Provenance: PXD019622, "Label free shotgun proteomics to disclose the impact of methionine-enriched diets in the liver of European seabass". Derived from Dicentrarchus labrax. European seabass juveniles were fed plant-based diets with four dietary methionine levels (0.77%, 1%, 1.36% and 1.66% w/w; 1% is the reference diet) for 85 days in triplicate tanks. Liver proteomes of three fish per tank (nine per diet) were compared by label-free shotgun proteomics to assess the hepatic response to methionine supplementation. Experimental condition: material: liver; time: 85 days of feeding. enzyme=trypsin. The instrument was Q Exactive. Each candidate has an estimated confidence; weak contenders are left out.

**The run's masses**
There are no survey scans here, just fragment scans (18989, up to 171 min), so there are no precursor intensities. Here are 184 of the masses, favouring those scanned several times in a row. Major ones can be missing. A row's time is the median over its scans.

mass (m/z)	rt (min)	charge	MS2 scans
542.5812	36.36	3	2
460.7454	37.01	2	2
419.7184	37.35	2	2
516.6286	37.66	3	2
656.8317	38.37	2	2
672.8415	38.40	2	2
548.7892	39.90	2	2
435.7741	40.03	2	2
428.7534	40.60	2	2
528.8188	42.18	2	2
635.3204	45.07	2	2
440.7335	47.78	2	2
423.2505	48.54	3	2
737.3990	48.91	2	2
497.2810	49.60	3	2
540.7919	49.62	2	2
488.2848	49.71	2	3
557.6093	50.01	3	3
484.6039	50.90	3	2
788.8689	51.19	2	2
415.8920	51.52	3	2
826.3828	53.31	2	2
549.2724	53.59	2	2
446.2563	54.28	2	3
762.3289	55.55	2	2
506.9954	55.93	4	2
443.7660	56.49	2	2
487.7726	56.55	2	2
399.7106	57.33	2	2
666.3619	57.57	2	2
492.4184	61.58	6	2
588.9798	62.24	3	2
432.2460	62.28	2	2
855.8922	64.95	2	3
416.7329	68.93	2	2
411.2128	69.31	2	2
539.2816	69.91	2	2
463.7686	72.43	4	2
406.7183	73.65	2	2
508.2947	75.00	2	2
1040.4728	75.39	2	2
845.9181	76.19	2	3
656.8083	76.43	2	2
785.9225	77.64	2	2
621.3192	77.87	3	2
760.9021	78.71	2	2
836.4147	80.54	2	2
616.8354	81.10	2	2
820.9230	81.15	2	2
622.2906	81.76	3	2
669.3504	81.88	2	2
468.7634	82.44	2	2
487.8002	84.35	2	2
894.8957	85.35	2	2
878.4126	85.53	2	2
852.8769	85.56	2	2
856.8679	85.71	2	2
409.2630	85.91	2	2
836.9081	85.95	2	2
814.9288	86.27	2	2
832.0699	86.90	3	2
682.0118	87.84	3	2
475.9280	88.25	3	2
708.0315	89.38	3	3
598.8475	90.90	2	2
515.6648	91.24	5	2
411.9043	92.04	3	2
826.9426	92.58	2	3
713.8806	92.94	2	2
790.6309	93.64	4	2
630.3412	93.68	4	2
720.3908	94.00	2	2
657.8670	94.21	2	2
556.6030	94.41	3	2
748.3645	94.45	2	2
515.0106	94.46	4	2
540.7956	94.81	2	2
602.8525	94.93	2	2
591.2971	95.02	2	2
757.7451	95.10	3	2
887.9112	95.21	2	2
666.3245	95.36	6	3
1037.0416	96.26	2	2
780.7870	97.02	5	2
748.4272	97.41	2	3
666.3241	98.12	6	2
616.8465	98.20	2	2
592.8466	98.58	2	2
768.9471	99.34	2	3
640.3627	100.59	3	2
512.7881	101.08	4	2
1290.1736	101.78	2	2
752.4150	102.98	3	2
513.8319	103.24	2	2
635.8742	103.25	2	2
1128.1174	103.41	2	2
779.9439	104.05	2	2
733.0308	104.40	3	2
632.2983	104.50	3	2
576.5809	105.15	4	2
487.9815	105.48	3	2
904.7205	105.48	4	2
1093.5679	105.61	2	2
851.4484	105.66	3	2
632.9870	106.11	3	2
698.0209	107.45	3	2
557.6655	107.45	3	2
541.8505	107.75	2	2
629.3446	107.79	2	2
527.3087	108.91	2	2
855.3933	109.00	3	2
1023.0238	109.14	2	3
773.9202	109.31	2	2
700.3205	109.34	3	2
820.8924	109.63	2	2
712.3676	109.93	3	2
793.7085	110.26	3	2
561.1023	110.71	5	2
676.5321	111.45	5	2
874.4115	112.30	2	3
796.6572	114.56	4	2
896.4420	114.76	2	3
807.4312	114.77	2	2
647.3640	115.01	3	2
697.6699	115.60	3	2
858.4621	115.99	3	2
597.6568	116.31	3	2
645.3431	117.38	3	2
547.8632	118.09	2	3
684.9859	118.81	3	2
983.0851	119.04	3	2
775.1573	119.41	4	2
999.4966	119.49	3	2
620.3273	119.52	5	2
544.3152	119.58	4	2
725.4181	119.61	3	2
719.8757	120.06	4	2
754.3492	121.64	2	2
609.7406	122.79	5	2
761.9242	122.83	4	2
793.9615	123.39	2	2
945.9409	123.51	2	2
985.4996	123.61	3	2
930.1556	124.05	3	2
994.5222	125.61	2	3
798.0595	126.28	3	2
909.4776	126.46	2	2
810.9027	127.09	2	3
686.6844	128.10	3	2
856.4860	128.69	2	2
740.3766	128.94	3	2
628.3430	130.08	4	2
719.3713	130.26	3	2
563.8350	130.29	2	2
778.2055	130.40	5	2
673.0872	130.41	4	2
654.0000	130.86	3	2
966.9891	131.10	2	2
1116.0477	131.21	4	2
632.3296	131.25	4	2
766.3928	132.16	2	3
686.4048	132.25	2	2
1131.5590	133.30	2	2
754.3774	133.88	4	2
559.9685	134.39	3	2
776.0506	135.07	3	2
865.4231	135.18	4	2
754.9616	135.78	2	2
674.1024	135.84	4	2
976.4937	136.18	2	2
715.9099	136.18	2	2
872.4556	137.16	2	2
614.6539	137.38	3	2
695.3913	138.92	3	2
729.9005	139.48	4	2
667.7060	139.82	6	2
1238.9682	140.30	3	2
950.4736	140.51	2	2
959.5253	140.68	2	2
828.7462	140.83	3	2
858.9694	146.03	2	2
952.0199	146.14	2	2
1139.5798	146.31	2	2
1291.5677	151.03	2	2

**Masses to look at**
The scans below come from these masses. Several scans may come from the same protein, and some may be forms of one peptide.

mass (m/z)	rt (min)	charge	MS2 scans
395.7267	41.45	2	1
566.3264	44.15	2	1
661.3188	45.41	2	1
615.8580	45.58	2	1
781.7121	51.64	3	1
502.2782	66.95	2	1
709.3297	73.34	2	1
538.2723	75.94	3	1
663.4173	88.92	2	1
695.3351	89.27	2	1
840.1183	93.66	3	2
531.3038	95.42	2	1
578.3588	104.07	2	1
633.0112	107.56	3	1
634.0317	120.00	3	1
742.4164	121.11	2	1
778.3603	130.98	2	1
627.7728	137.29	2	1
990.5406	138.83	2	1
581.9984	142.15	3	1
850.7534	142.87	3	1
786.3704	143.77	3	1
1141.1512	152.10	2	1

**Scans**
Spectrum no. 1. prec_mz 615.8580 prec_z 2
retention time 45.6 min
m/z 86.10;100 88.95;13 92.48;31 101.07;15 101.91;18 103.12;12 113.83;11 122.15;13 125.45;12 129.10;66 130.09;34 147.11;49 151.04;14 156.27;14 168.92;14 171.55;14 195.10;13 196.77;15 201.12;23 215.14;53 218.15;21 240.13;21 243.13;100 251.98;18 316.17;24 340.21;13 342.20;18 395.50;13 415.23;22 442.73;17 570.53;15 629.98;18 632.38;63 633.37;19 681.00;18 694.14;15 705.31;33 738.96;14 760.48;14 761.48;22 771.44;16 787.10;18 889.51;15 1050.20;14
Fragment assignments: 147.11 (y1), 218.15 (y2), 632.38 (y6), 760.48 (y7), 889.51 (y8), 243.13 (b2), 342.20 (b3), 129.10 (y1-H2O), 130.09 (y1-NH3), 201.12 (y2-NH3), 215.14 (a2), 316.17 (int(PFA)), 415.23 (int(PFAV)), 86.10 (L/I immonium)
Peptide: IEVEKPFAVAK (very high, 99%)

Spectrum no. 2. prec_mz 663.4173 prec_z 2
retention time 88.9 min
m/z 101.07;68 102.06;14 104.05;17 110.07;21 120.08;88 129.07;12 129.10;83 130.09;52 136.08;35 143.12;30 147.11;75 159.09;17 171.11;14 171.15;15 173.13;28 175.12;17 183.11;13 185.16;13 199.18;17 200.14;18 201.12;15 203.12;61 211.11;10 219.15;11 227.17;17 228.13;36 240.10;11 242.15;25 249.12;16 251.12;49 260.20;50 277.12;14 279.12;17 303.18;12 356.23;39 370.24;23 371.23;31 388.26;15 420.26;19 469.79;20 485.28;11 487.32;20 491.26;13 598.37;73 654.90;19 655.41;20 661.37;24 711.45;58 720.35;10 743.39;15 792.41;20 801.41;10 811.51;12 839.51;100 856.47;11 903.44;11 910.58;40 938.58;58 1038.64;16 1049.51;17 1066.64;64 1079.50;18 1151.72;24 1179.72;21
Fragment assignments: 147.11 (y1), 260.20 (y2), 388.26 (y3), 487.32 (y4), 485.28 (b5), 598.37 (b6), 711.45 (b7), 356.23 (b7(2+)), 839.51 (b8), 420.26 (b8(2+)), 938.58 (b9), 469.79 (b9(2+)), 1066.64 (b10), 1179.72 (b11), 129.10 (y1-H2O), 130.09 (y1-NH3), 370.24 (y3-H2O), 371.23 (y3-NH3), 1151.72 (y11-H2O), 811.51 (a8), 910.58 (a9), 1038.64 (a10), 654.90 (precursor-NH3(2+)), 143.12 (int(GL-CO)), 171.11 (int(GL)), 173.13 (int(SL-CO)), 183.11 (int(SL-H2O)), 199.18 (int(LL-CO)), 200.14 (int(QV-CO)), 201.12 (int(SL)), 227.17 (int(LL)), 228.13 (int(QV)), 242.15 (int(LQ)), 101.07 (Q immonium), 655.41 (precursor-NH3(2+) 13C)
Peptide: RGLASLLQVQLK (very high, 99%)
Likely also present: FMEQMGINMVK/2 at m/z 664.31, with 279.12 (b2), 491.26 (y4), 661.37 (y6), 792.41 (y7), 1049.51 (y9)

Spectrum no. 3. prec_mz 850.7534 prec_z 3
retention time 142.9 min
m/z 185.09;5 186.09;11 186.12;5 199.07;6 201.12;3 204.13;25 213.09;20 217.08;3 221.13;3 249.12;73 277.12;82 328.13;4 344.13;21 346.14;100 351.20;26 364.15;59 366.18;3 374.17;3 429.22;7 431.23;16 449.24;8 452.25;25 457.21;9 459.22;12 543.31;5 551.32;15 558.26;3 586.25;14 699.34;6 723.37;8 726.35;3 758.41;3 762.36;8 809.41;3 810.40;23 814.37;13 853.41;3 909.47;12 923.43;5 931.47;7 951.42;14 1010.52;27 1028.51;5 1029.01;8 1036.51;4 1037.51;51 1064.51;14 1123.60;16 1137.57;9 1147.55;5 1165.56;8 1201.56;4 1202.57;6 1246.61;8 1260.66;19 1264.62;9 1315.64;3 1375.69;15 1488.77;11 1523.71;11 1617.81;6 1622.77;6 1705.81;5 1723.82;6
Fragment assignments: 204.13 (y2), 351.20 (y3), 452.25 (y4), 551.32 (y5), 723.37 (y7), 810.40 (y8), 909.47 (y9), 1010.52 (y10), 1123.60 (y11), 1260.66 (y12), 1375.69 (y13), 1488.77 (y14), 1617.81 (y15), 809.41 (y15(2+)), 931.47 (y17(2+)), 1037.51 (y19(2+)), 1137.57 (y21(2+)), 277.12 (b2), 364.15 (b3), 1202.57 (b22(2+)), 186.12 (y2-H2O), 1028.51 (y19-H2O(2+)), 346.14 (b3-H2O), 459.22 (b4-H2O), 249.12 (a2), 185.09 (int(PD-CO)), 199.07 (int(ES-H2O)), 201.12 (int(SI)), 213.09 (int(PD)), 217.08 (int(ES)), 344.13 (int(PDM)), 366.18 (int(LDH)), 374.17 (int(MLE)), 457.21 (int(IPDM)), 586.25 (int(PDMLE)), 699.34 (int(PDMLEL)), 1029.01 (y19-H2O(2+) 13C)
Peptide: FESIPDMLELDHLTVSGDVTFGK (very high, 99%)

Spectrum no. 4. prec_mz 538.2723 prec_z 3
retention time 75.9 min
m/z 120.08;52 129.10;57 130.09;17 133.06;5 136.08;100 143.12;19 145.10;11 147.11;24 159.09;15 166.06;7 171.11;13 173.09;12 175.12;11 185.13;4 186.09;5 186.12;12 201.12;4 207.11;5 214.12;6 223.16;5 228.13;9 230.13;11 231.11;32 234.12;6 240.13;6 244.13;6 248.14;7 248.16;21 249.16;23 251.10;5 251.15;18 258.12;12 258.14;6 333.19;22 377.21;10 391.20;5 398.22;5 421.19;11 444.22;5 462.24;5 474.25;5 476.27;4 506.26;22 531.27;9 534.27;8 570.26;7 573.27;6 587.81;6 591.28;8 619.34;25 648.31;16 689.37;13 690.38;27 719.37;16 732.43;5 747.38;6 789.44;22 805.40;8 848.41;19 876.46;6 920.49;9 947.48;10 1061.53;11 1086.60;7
Fragment assignments: 147.11 (y1), 333.19 (y2), 462.24 (y3), 591.28 (y4), 719.37 (y5), 848.41 (y6), 947.48 (y7), 474.25 (y7(2+)), 1061.53 (y8), 531.27 (y8(2+)), 587.81 (y9(2+)), 129.10 (y1-H2O), 130.09 (y1-NH3), 444.22 (y3-H2O), 573.27 (y4-H2O), 258.12 (b2-H2O), 421.19 (b3-H2O), 534.27 (b4-H2O), 648.31 (b5-H2O), 747.38 (b6-H2O), 248.14 (a2), 186.12 (int(NV-CO)), 214.12 (int(NV)), 228.13 (int(IN)), 240.13 (int(EK-H2O)), 258.14 (int(EK)), 391.20 (int(YIN)), 120.08 (F immonium), 136.08 (Y immonium), 159.09 (W immonium)
Peptide: QFYINVEKEEWK (very high, 99%)

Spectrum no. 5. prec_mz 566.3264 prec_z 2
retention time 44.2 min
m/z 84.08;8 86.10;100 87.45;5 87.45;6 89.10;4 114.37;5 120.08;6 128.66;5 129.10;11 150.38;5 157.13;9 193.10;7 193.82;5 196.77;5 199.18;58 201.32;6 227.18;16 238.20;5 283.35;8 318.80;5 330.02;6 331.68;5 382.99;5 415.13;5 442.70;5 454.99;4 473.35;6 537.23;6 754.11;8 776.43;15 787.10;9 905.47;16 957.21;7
Fragment assignments: 473.35 (y4), 776.43 (y7), 905.47 (y8), 227.18 (b2), 129.10 (y1-H2O), 199.18 (a2), 84.08 (K-NH3 immonium), 86.10 (L/I immonium)
Peptide: ILEGMDVVKK (high, 90%)

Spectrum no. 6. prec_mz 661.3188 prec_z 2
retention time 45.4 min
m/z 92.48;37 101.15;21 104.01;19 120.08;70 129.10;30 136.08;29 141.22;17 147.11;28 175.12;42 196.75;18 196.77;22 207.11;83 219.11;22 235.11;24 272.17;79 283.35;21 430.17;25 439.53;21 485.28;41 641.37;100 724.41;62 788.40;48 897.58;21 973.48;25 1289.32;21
Fragment assignments: 175.12 (y1), 272.17 (y2), 485.28 (y4), 641.37 (y6), 788.40 (y7), 973.48 (y9), 235.11 (b2), 724.41 (y7-CH4SO), 207.11 (a2), 120.08 (F immonium)
Peptide: SFNNAM(ox)GVNVPR (very high, 99%)

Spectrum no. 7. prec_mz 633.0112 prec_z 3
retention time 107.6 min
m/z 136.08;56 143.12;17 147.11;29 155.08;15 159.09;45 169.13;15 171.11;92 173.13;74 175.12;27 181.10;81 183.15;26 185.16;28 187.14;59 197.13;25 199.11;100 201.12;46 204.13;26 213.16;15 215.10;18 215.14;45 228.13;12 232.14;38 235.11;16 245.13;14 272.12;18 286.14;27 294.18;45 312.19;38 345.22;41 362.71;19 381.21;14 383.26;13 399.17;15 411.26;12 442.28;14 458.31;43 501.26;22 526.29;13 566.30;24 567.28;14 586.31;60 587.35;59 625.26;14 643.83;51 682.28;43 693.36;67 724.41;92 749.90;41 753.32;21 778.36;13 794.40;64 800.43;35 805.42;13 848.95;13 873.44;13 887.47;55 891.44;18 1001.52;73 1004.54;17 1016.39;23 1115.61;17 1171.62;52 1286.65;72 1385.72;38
Fragment assignments: 175.12 (y1), 232.14 (y2), 345.22 (y3), 458.31 (y4), 587.35 (y5), 294.18 (y5(2+)), 724.41 (y6), 362.71 (y6(2+)), 887.47 (y7), 1001.52 (y8), 501.26 (y8(2+)), 1171.62 (y10), 586.31 (y10(2+)), 1286.65 (y11), 643.83 (y11(2+)), 1385.72 (y12), 693.36 (y12(2+)), 749.90 (y13(2+)), 800.43 (y14(2+)), 848.95 (y15(2+)), 566.30 (y15(3+)), 201.12 (b2), 381.21 (b4-H2O), 173.13 (a2), 143.12 (int(GL-CO)), 171.11 (int(GL)), 181.10 (int(TP-H2O)), 185.16 (int(IV-CO)), 187.14 (int(TI-CO)), 197.13 (int(TI-H2O)), 199.11 (int(TP)), 213.16 (int(IV)), 215.10 (int(VD)), 215.14 (int(TI)), 228.13 (int(LN)), 272.12 (int(VDG)), 286.14 (int(DGL)), 312.19 (int(PTI)), 411.26 (int(PTIV)), 526.29 (int(PTIVD)), 136.08 (Y immonium)
Peptide: VTPTIVDGLNYHEILGR (very high, 99%)

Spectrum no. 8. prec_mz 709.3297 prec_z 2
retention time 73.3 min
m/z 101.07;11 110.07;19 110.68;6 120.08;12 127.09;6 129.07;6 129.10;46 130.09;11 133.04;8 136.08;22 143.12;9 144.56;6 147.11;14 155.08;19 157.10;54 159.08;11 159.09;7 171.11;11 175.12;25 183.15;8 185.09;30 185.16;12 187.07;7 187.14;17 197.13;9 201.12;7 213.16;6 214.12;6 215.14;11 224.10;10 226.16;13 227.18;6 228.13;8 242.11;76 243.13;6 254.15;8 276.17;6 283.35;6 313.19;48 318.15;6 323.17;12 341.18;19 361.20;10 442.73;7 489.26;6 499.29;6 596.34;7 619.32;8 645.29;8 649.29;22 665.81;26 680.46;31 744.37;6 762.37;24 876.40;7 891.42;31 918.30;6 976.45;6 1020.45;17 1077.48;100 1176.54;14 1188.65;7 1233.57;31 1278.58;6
Fragment assignments: 175.12 (y1), 361.20 (y2), 489.26 (y3), 649.29 (y4), 762.37 (y5), 891.42 (y6), 1020.45 (y7), 1077.48 (y8), 1176.54 (y9), 1233.57 (y10), 665.81 (y11(2+)), 185.09 (b2), 242.11 (b3), 341.18 (b4), 224.10 (b3-H2O), 323.17 (b4-H2O), 157.10 (a2), 214.12 (a3), 313.19 (a4), 127.09 (int(PG-CO)), 155.08 (int(PG)), 159.08 (int(GE-CO)), 187.07 (int(GE)), 215.14 (int(EL-CO)), 243.13 (int(EL)), 254.15 (int(PGV)), 101.07 (Q immonium), 133.04 (C(cam) immonium), 159.09 (W immonium)
Peptide: SPGVGEELC(cam)QWR (very high, 99%)

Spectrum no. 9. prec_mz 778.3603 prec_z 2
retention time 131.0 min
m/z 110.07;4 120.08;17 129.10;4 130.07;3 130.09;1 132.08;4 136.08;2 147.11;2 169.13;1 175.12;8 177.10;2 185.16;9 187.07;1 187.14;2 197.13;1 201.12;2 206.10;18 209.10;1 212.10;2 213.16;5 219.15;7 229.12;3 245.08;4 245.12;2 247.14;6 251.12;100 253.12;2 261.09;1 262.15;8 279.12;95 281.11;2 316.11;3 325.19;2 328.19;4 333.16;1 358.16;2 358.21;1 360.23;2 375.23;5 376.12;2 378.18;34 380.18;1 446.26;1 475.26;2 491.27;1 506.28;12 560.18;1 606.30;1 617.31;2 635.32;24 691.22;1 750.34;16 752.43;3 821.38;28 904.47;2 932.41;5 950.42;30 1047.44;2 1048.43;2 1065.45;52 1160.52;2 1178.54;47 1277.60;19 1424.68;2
Fragment assignments: 175.12 (y1), 262.15 (y2), 375.23 (y3), 506.28 (y4), 635.32 (y5), 750.34 (y6), 821.38 (y7), 950.42 (y8), 1065.45 (y9), 1178.54 (y10), 1277.60 (y11), 1424.68 (y12), 279.12 (b2), 378.18 (b3), 491.27 (b4), 606.30 (b5), 245.12 (y2-NH3), 358.21 (y3-NH3), 617.31 (y5-H2O), 932.41 (y8-H2O), 1047.44 (y9-H2O), 1048.43 (y9-NH3), 1160.52 (y10-H2O), 251.12 (a2), 185.16 (int(VL-CO)), 187.07 (int(AD)), 201.12 (int(LS)), 213.16 (int(VL)), 219.15 (int(FV-CO)), 229.12 (int(LD)), 245.08 (int(DE)), 247.14 (int(FV)), 261.09 (int(EM)), 316.11 (int(DEA)), 328.19 (int(VLD)), 358.16 (int(LDE)), 360.23 (int(FVL)), 376.12 (int(DEM)), 475.26 (int(FVLD)), 120.08 (F immonium)
Peptide: MFVLDEADEMLSR (very high, 99%)

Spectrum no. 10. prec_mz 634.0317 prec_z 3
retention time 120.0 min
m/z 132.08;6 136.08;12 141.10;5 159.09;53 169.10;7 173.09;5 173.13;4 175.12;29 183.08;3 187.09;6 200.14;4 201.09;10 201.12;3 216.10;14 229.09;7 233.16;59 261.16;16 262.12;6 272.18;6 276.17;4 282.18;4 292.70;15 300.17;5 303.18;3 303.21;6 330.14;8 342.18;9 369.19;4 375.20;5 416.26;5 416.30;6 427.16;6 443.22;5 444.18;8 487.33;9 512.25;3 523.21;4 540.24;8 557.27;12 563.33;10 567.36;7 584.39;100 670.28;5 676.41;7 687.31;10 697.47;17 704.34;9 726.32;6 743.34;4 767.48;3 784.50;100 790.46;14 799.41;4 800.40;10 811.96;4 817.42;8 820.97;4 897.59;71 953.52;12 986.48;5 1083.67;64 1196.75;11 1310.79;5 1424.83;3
Fragment assignments: 175.12 (y1), 303.21 (y2), 416.30 (y3), 487.33 (y4), 584.39 (y5), 292.70 (y5(2+)), 697.47 (y6), 784.50 (y7), 897.59 (y8), 1083.67 (y9), 1196.75 (y10), 1310.79 (y11), 1424.83 (y12), 261.16 (b2), 375.20 (b3), 704.34 (b6), 817.42 (b7), 200.14 (y3-NH3(2+)), 567.36 (y5-NH3), 767.48 (y7-NH3), 811.96 (y14-NH3(2+)), 687.31 (b6-NH3), 799.41 (b7-H2O), 800.40 (b7-NH3), 986.48 (b8-NH3), 233.16 (a2), 141.10 (int(PA-CO)), 169.10 (int(PA)), 173.13 (int(IS-CO)), 201.12 (int(IS)), 216.10 (int(NT)), 229.09 (int(NN)), 262.12 (int(FN)), 272.18 (int(LW-CO)), 282.18 (int(LPA)), 300.17 (int(LW)), 330.14 (int(NTN)), 342.18 (int(NNL)), 443.22 (int(TNNL)), 444.18 (int(NTNN)), 159.09 (W immonium)
Peptide: IFNTNNLWISLPAIKR (very high, 99%)

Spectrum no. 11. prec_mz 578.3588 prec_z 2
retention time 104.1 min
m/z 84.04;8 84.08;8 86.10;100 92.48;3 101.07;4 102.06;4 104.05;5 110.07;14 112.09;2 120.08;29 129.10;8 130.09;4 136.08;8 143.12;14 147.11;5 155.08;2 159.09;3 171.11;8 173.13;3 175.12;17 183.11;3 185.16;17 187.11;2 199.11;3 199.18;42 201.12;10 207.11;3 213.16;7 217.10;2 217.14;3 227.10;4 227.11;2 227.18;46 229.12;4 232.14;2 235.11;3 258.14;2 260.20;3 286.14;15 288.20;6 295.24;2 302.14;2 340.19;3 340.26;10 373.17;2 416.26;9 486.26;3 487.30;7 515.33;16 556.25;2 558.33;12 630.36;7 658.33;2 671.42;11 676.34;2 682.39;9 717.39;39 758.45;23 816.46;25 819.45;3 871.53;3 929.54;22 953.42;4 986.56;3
Fragment assignments: 175.12 (y1), 232.14 (y2), 416.26 (y4), 515.33 (y5), 630.36 (y6), 717.39 (y7), 816.46 (y8), 929.54 (y9), 227.18 (b2), 340.26 (b3), 199.18 (a2), 143.12 (int(VA-CO)), 171.11 (int(VA)), 185.16 (int(LV-CO)), 187.11 (int(VS)), 213.16 (int(LV)), 286.14 (int(DVA)), 302.14 (int(VSD)), 373.17 (int(SDVA)), 86.10 (L/I immonium), 112.09 (R-NH3 immonium)
Peptide: LLLVSDVALGR (very high, 99%)

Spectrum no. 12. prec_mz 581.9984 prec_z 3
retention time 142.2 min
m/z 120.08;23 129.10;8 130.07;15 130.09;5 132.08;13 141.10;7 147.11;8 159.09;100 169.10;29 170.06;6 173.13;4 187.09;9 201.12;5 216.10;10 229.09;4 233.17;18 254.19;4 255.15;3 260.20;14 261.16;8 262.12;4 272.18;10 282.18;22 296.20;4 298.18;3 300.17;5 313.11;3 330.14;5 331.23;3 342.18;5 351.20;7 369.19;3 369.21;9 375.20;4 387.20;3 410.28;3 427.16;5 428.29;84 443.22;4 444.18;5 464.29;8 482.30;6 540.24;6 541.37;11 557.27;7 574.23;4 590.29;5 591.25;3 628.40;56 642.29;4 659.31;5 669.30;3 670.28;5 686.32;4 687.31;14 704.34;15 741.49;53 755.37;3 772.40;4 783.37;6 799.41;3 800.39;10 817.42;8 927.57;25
Compared with scan 10, this peptide measures about 156.10 Da lighter. Recurring here: that scan's b2, b3, b6 and b7. Shifted by that mass: scan 10's y2 to 147.11 (y1 here), y3 to 260.20 (y2 here), y4 to 331.23 (y3 here), y5 to 428.29 (y4 here), y6 to 541.37 (y5 here).
Fragment assignments: 147.11 (y1), 260.20 (y2), 331.23 (y3), 428.29 (y4), 541.37 (y5), 628.40 (y6), 741.49 (y7), 927.57 (y8), 464.29 (y8(2+)), 261.16 (b2), 375.20 (b3), 590.29 (b5), 704.34 (b6), 817.42 (b7), 129.10 (y1-H2O), 130.09 (y1-NH3), 410.28 (y4-H2O), 686.32 (b6-H2O), 687.31 (b6-NH3), 799.41 (b7-H2O), 800.39 (b7-NH3), 233.17 (a2), 141.10 (int(PA-CO)), 169.10 (int(PA)), 173.13 (int(IS-CO)), 201.12 (int(IS)), 216.10 (int(NT)), 229.09 (int(NN)), 262.12 (int(FN)), 272.18 (int(LW-CO)), 282.18 (int(LPA)), 298.18 (int(SLP)), 300.17 (int(LW)), 330.14 (int(NTN)), 342.18 (int(NNL)), 369.19 (int(WIS-H2O)), 369.21 (int(SLPA)), 387.20 (int(WIS)), 443.22 (int(TNNL)), 444.18 (int(NTNN)), 120.08 (F immonium), 159.09 (W immonium)
Peptide: IFNTNNLWISLPAIK (very high, 99%)

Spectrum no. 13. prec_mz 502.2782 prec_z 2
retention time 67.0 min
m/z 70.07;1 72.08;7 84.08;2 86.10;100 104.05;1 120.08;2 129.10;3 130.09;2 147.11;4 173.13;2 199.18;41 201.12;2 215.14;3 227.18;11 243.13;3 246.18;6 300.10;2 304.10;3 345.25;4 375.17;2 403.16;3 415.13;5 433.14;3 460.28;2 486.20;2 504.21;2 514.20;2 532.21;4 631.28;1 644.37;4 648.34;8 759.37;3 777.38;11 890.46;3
Against scan 5, this peptide measures about 128.10 Da lighter. Shared peaks include that scan's b2. Moved by the same mass: that scan's y4 to 345.25 (y3 here), y7 to 648.34 (y6 here), y8 to 777.38 (y7 here).
Fragment assignments: 147.11 (y1), 246.18 (y2), 345.25 (y3), 460.28 (y4), 648.34 (y6), 777.38 (y7), 890.46 (y8), 227.18 (b2), 129.10 (y1-H2O), 130.09 (y1-NH3), 759.37 (y7-H2O), 199.18 (a2), 215.14 (int(LE-CO)), 243.13 (int(LE)), 304.10 (int(GMD)), 403.16 (int(GMDV)), 433.14 (int(EGMD)), 72.08 (V immonium), 84.08 (K-NH3 immonium), 86.10 (L/I immonium), 104.05 (M immonium)
Peptide: ILEGMDVVK (very high, 99%)

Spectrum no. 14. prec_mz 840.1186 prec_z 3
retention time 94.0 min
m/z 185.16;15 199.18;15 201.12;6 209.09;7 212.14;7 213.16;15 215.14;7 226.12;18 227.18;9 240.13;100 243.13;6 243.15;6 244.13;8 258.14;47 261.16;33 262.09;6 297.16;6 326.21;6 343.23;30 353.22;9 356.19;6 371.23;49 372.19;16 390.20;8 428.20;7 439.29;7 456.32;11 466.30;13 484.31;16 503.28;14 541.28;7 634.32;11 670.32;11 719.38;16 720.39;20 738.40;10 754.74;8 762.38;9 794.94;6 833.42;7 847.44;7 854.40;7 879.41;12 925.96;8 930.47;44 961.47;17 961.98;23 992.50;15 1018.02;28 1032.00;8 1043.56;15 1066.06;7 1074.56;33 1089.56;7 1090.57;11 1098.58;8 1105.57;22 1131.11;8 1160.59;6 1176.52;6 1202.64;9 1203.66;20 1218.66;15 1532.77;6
Fragment assignments: 261.16 (y2), 390.20 (y3), 503.28 (y4), 634.32 (y5), 762.38 (y7), 833.42 (y8), 930.47 (y9), 1043.56 (y10), 925.96 (y17(2+)), 1018.02 (y19(2+)), 1074.56 (y20(2+)), 1131.11 (y21(2+)), 258.14 (b3), 371.23 (b4), 484.31 (b5), 738.40 (b14(2+)), 794.94 (b15(2+)), 243.15 (y2-H2O), 244.13 (y2-NH3), 372.19 (y3-H2O), 240.13 (b3-H2O), 353.22 (b4-H2O), 466.30 (b5-H2O), 343.23 (a4), 456.32 (a5), 185.16 (int(VI-CO)), 199.18 (int(II-CO)), 201.12 (int(TV)), 213.16 (int(VI)), 215.14 (int(LE-CO)), 226.12 (int(PAG)), 227.18 (int(II)), 243.13 (int(LE)), 297.16 (int(PAGA)), 428.20 (int(PAGAM)), 541.28 (int(PAGAML))
Peptide: GTVIIIANHGDRIDIPAGAMLENK (very high, 99%)

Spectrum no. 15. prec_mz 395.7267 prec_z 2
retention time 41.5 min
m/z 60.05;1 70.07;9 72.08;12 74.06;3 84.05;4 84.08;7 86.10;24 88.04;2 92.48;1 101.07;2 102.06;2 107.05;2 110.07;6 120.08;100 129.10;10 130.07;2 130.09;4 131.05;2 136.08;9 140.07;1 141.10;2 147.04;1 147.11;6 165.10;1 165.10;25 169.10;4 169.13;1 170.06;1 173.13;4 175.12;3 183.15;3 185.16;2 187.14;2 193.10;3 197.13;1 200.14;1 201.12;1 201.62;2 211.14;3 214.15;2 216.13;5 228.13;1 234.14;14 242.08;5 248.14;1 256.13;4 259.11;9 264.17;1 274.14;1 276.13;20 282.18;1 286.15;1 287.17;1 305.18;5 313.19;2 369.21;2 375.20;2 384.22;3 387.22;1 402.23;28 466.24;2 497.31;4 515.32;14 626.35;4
Fragment assignments: 147.11 (y1), 234.14 (y2), 305.18 (y3), 402.23 (y4), 201.62 (y4(2+)), 515.32 (y5), 276.13 (b2), 129.10 (y1-H2O), 130.09 (y1-NH3), 216.13 (y2-H2O), 287.17 (y3-H2O), 384.22 (y4-H2O), 497.31 (y5-H2O), 626.35 (y6-NH3), 313.19 (y6-H2O(2+)), 259.11 (b2-NH3), 248.14 (a2), 387.22 (precursor-NH3(2+)), 141.10 (int(PA-CO)), 169.10 (int(PA)), 183.15 (int(LP-CO)), 211.14 (int(LP)), 256.13 (int(PAS)), 282.18 (int(LPA)), 369.21 (int(LPAS)), 60.05 (S immonium), 70.07 (P immonium), 84.05 (Q-NH3 immonium), 84.08 (K-NH3 immonium), 86.10 (L/I immonium), 101.07 (Q immonium), 120.08 (F immonium)
Peptide: FQLPASK (very high, 99%)

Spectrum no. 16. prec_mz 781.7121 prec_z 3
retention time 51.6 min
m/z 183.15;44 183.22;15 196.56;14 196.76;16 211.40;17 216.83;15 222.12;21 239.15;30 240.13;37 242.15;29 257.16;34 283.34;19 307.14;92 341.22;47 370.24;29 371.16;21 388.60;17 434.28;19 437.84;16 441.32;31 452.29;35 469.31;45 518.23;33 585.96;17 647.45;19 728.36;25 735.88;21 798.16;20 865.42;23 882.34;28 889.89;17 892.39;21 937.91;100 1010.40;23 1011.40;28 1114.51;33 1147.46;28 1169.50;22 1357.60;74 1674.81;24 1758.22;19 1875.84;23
Fragment assignments: 307.14 (y2), 882.34 (y7), 1010.40 (y8), 1147.46 (y9), 1357.60 (y11), 937.91 (y16(2+)), 257.16 (b2), 370.24 (b3), 469.31 (b4), 239.15 (b2-H2O), 240.13 (b2-NH3), 452.29 (b4-NH3), 441.32 (a4), 242.15 (int(QL)), 341.22 (int(QLV)), 371.16 (int(PGSE)), 518.23 (int(PGSEF)), 1011.40 (y8 13C)
Peptide: KQLVPGSEFPLHQENSNMC(cam)K (high, 90%)

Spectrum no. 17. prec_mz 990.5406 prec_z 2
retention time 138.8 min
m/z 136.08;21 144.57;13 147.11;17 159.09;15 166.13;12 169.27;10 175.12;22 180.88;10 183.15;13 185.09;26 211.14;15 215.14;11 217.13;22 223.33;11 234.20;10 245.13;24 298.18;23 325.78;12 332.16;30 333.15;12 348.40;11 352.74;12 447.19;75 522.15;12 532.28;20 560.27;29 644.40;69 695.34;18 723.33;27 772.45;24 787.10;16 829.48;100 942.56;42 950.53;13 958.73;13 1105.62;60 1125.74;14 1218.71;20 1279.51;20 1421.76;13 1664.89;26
Fragment assignments: 147.11 (y1), 644.40 (y6), 772.45 (y8), 829.48 (y9), 942.56 (y10), 1105.62 (y11), 1218.71 (y12), 1664.89 (y16), 185.09 (b2-H2O), 298.18 (b3-H2O), 183.15 (int(LP-CO)), 211.14 (int(LP)), 215.14 (int(TL)), 217.13 (int(PF-CO)), 245.13 (int(PF)), 332.16 (int(PFS)), 447.19 (int(PFSD)), 560.27 (int(PFSDI)), 723.33 (int(PFSDIY)), 136.08 (Y immonium)
Peptide: TTLPFSDIYIGGAPSSILK (high, 90%)

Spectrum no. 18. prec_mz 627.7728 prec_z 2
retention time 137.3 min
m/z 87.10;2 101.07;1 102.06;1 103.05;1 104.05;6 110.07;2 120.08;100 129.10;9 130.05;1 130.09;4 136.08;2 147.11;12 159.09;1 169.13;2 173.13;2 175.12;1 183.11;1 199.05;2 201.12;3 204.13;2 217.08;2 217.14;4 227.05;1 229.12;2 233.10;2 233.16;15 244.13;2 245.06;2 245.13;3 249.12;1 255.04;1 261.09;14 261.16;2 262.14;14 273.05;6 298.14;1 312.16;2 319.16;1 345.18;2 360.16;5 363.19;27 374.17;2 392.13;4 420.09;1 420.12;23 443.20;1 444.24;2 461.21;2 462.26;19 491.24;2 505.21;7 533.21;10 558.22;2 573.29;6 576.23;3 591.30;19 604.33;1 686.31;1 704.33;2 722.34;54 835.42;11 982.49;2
Fragment assignments: 147.11 (y1), 262.14 (y2), 363.19 (y3), 462.26 (y4), 591.30 (y5), 722.34 (y6), 835.42 (y7), 982.49 (y8), 273.05 (b2), 420.12 (b3), 533.21 (b4), 129.10 (y1-H2O), 130.09 (y1-NH3), 244.13 (y2-H2O), 345.18 (y3-H2O), 444.24 (y4-H2O), 573.29 (y5-H2O), 704.33 (y6-H2O), 255.04 (b2-H2O), 245.06 (a2), 392.13 (a3), 505.21 (a4), 173.13 (int(VT-CO)), 183.11 (int(VT-H2O)), 201.12 (int(VT)), 217.08 (int(TD)), 217.14 (int(IM-CO)), 229.12 (int(EV)), 233.10 (int(ME-CO)), 233.16 (int(FI-CO)), 245.13 (int(IM)), 261.09 (int(ME)), 261.16 (int(FI)), 360.16 (int(MEV)), 374.17 (int(IME)), 461.21 (int(MEVT)), 102.06 (E immonium), 104.05 (M immonium), 120.08 (F immonium)
Peptide: C(pyrocam)EFIMEVTDK (moderate, 75%) or another sequence or form (very low, 25%)

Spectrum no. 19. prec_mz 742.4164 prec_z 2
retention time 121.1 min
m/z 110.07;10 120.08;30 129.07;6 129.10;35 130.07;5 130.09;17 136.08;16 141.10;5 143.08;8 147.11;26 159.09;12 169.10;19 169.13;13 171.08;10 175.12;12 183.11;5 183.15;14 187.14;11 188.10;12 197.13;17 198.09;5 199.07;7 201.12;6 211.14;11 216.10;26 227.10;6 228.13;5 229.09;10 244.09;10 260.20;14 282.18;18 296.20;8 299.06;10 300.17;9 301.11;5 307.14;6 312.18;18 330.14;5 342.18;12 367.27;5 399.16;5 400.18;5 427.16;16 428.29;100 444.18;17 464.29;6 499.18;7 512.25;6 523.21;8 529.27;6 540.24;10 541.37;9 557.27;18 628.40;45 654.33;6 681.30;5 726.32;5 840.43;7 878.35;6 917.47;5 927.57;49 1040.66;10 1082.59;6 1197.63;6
Compared with scan 12, this peptide measures about 260.16 Da lighter. Recurring here: scan 12's y1, y2, y4, y5, y6, y8 and y8(2+). Moved by the same mass: that scan's b5 to 330.14 (b3 here), b6 to 444.18 (b4 here), b7 to 557.27 (b5 here).
Fragment assignments: 147.11 (y1), 260.20 (y2), 428.29 (y4), 541.37 (y5), 628.40 (y6), 927.57 (y8), 464.29 (y8(2+)), 1040.66 (y9), 216.10 (b2), 330.14 (b3), 444.18 (b4), 557.27 (b5), 129.10 (y1-H2O), 130.09 (y1-NH3), 198.09 (b2-H2O), 199.07 (b2-NH3), 427.16 (b4-NH3), 540.24 (b5-NH3), 726.32 (b6-NH3), 188.10 (a2), 529.27 (a5), 141.10 (int(PA-CO)), 169.10 (int(PA)), 183.11 (int(IS-H2O)), 183.15 (int(LP-CO)), 201.12 (int(IS)), 211.14 (int(LP)), 228.13 (int(NL)), 229.09 (int(NN)), 282.18 (int(LPA)), 300.17 (int(LW)), 342.18 (int(NNL)), 159.09 (W immonium)
Peptide: NTNNLWISLPAIK (very high, 99%)

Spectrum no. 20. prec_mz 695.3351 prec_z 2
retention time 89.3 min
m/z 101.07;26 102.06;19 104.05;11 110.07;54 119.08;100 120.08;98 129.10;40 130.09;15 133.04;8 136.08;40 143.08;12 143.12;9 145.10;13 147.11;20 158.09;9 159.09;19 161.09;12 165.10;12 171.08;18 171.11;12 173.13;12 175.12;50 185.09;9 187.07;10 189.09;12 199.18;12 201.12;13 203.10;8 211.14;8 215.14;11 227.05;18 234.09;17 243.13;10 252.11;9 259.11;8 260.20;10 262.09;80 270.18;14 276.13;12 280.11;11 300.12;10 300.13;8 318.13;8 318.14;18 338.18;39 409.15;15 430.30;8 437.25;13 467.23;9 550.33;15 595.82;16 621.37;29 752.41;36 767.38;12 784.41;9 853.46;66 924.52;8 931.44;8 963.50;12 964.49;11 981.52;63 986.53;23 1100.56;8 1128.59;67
Fragment assignments: 175.12 (y1), 338.18 (y2), 437.25 (y3), 550.33 (y4), 621.37 (y5), 752.41 (y6), 853.46 (y7), 981.52 (y8), 1128.59 (y9), 262.09 (b2), 409.15 (b3), 158.09 (y1-NH3), 963.50 (y8-H2O), 964.49 (y8-NH3), 234.09 (a2), 276.13 (int(FQ)), 101.07 (Q immonium), 104.05 (M immonium), 120.08 (F immonium), 133.04 (C(cam) immonium), 136.08 (Y immonium)
Peptide: TC(cam)FQTMALVYR (very high, 99%)

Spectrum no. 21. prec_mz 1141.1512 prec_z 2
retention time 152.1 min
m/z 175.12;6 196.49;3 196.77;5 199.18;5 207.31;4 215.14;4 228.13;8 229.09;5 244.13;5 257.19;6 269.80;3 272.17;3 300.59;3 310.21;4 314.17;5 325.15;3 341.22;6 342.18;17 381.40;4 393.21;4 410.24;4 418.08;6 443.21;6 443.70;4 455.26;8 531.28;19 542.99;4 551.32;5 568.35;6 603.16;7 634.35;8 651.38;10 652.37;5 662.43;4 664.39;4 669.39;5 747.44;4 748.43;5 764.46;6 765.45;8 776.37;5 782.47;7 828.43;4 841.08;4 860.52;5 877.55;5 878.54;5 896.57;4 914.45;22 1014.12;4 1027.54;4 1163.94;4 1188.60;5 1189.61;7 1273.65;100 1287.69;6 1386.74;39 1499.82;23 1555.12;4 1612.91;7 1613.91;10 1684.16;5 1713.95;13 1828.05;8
Fragment assignments: 175.12 (y1), 776.37 (y6), 1273.65 (y11), 1386.74 (y12), 1499.82 (y13), 1612.91 (y14), 1713.95 (y15), 228.13 (b2), 342.18 (b3), 455.26 (b4), 568.35 (b5), 669.39 (b6), 782.47 (b7), 325.15 (b3-NH3), 551.32 (b5-NH3), 651.38 (b6-H2O), 652.37 (b6-NH3), 764.46 (b7-H2O), 765.45 (b7-NH3), 877.55 (b8-H2O), 878.54 (b8-NH3), 215.14 (int(LT)), 229.09 (int(NN)), 341.22 (int(NIL)), 1613.91 (y14 13C)
Peptide: LNNILTLLLPSTLVNWATER (very high, 99%)

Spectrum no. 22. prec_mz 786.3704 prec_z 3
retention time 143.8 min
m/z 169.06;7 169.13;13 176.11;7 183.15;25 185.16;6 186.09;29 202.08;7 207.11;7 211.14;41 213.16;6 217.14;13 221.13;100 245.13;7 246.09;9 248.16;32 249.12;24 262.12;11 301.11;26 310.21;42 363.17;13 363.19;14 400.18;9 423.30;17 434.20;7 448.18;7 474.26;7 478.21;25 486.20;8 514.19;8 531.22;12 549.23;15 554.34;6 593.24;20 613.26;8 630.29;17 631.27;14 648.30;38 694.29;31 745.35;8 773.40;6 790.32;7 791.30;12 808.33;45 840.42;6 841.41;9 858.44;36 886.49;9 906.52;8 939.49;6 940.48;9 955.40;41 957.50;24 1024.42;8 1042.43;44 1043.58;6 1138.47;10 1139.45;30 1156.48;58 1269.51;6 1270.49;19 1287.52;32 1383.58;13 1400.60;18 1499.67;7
Fragment assignments: 248.16 (y2), 363.19 (y3), 478.21 (y4), 593.24 (y5), 694.29 (y6), 808.33 (y7), 955.40 (y8), 1042.43 (y9), 1156.48 (y10), 1287.52 (y11), 1400.60 (y12), 1499.67 (y13), 249.12 (b2), 363.17 (b3), 434.20 (b4), 549.23 (b5), 648.30 (b6), 745.35 (b7), 858.44 (b8), 957.50 (b9), 790.32 (y7-H2O), 791.30 (y7-NH3), 1024.42 (y9-H2O), 1138.47 (y10-H2O), 1139.45 (y10-NH3), 1269.51 (y11-H2O), 1270.49 (y11-NH3), 1383.58 (y12-NH3), 531.22 (b5-H2O), 630.29 (b6-H2O), 631.27 (b6-NH3), 840.42 (b8-H2O), 841.41 (b8-NH3), 939.49 (b9-H2O), 940.48 (b9-NH3), 221.13 (a2), 183.15 (int(PL-CO)), 185.16 (int(LV-CO)), 186.09 (int(NA)), 202.08 (int(NS)), 211.14 (int(PL)), 213.16 (int(LV)), 217.14 (int(LM-CO)), 245.13 (int(LM)), 246.09 (int(MN)), 262.12 (int(FN)), 301.11 (int(NAD)), 310.21 (int(VPL)), 400.18 (int(NADV)), 423.30 (int(PLVL)), 448.18 (int(FNAD)), 554.34 (int(PLVLM))
Peptide: TFNADVPLVLMNSFNTDDDTK (very high, 99%)

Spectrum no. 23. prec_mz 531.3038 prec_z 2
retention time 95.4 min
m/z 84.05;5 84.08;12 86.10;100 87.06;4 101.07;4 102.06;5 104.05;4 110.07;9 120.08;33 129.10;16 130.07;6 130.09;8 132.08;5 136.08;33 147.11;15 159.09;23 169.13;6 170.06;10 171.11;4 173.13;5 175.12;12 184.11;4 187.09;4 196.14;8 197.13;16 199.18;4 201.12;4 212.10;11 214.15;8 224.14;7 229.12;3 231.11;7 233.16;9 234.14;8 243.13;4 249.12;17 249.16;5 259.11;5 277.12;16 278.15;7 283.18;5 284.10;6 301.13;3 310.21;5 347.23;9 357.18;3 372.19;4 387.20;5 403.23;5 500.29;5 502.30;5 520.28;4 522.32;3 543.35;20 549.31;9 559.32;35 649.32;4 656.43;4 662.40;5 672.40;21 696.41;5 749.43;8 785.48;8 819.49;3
Fragment assignments: 175.12 (y1), 403.23 (y3), 502.30 (y4), 559.32 (y5), 672.40 (y6), 785.48 (y7), 277.12 (b2), 259.11 (b2-H2O), 372.19 (b3-H2O), 102.06 (a1), 249.12 (a2), 171.11 (int(LG)), 201.12 (int(VE-CO)), 229.12 (int(VE)), 84.05 (E-H2O immonium), 86.10 (L/I immonium), 120.08 (F immonium)
Peptide: EFILGVVER (very high, 99%)

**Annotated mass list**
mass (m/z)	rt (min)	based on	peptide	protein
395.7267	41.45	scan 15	FQLPASK	mttp
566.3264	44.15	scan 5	ILEGMDVVKK	ppib
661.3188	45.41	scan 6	SFNNAM(ox)GVNVPR	UTP--glucose-1-phosphate uridylyltransferase (A0A8P4GLJ1)
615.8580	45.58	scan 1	IEVEKPFAVAK	ppib
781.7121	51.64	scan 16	KQLVPGSEFPLHQENSNMC(cam)K	mttp
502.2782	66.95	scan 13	ILEGMDVVK	ppib
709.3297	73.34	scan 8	SPGVGEELC(cam)QWR	vwf
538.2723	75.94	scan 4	QFYINVEKEEWK	RNA helicase (A0A8C4EDY4)
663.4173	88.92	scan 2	RGLASLLQVQLK	mttp
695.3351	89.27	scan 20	TC(cam)FQTMALVYR	slc25a21
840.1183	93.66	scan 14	GTVIIIANHGDRIDIPAGAMLENK	UTP--glucose-1-phosphate uridylyltransferase (A0A8P4GLJ1)
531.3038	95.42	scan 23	EFILGVVER	vwf
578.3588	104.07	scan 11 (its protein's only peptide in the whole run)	LLLVSDVALGR	Poly [ADP-ribose] polymerase (A0A8C4EJQ5) (rests on one peptide)
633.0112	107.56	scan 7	VTPTIVDGLNYHEILGR	Putative IL-4 receptor (A0A8C4IMX8)
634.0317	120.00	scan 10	IFNTNNLWISLPAIKR	UTP--glucose-1-phosphate uridylyltransferase (A0A8P4GLJ1)
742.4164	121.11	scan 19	NTNNLWISLPAIK	UTP--glucose-1-phosphate uridylyltransferase (A0A8P4GLJ1)
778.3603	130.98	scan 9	MFVLDEADEMLSR	RNA helicase (A0A8C4EDY4)
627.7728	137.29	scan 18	C(pyrocam)EFIMEVTDK (uncertain)	UTP--glucose-1-phosphate uridylyltransferase (A0A8P4GLJ1), if the peptide is right
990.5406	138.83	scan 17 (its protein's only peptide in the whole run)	TTLPFSDIYIGGAPSSILK	lama4 (rests on one peptide)
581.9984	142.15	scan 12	IFNTNNLWISLPAIK	UTP--glucose-1-phosphate uridylyltransferase (A0A8P4GLJ1)
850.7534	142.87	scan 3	FESIPDMLELDHLTVSGDVTFGK	UTP--glucose-1-phosphate uridylyltransferase (A0A8P4GLJ1)
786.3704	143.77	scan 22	TFNADVPLVLMNSFNTDDDTK	UTP--glucose-1-phosphate uridylyltransferase (A0A8P4GLJ1)
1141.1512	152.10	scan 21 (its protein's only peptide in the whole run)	LNNILTLLLPSTLVNWATER	Flavin-containing monooxygenase (A0A8P4G5U3) (rests on one peptide)

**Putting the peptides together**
- Scans 1, 5 and 13: 3 peptides of Peptidyl-prolyl cis-trans isomerase (ppib, A0A8P4KK39). These scans cover residues 172-181 and 205-215 of its 216 residues.
- Scans 2, 15 and 16: 3 peptides of Vitellogenin domain-containing protein (mttp, A0A8C4GF82). These scans cover residues 152-163, 587-593 and 862-881 of its 888 residues.
- Scans 3, 6, 10, 12, 14, 19 and 22: 7 peptides of UTP--glucose-1-phosphate uridylyltransferase (LOC127355046, A0A8P4GLJ1). These scans cover residues 148-168, 322-337, 374-385, 442-464 and 470-493 of its 504 residues. Scan 18 may belong here too.
- Scans 4 and 9: 2 peptides of RNA helicase (LOC127349463, A0A8C4EDY4). These scans cover residues 223-235 and 293-304 of its 451 residues.
- Scans 8 and 23: 2 peptides of von Willebrand factor (vwf, A0A8C4DJT8). These scans cover residues 1125-1136 and 1286-1294 of its 2852 residues.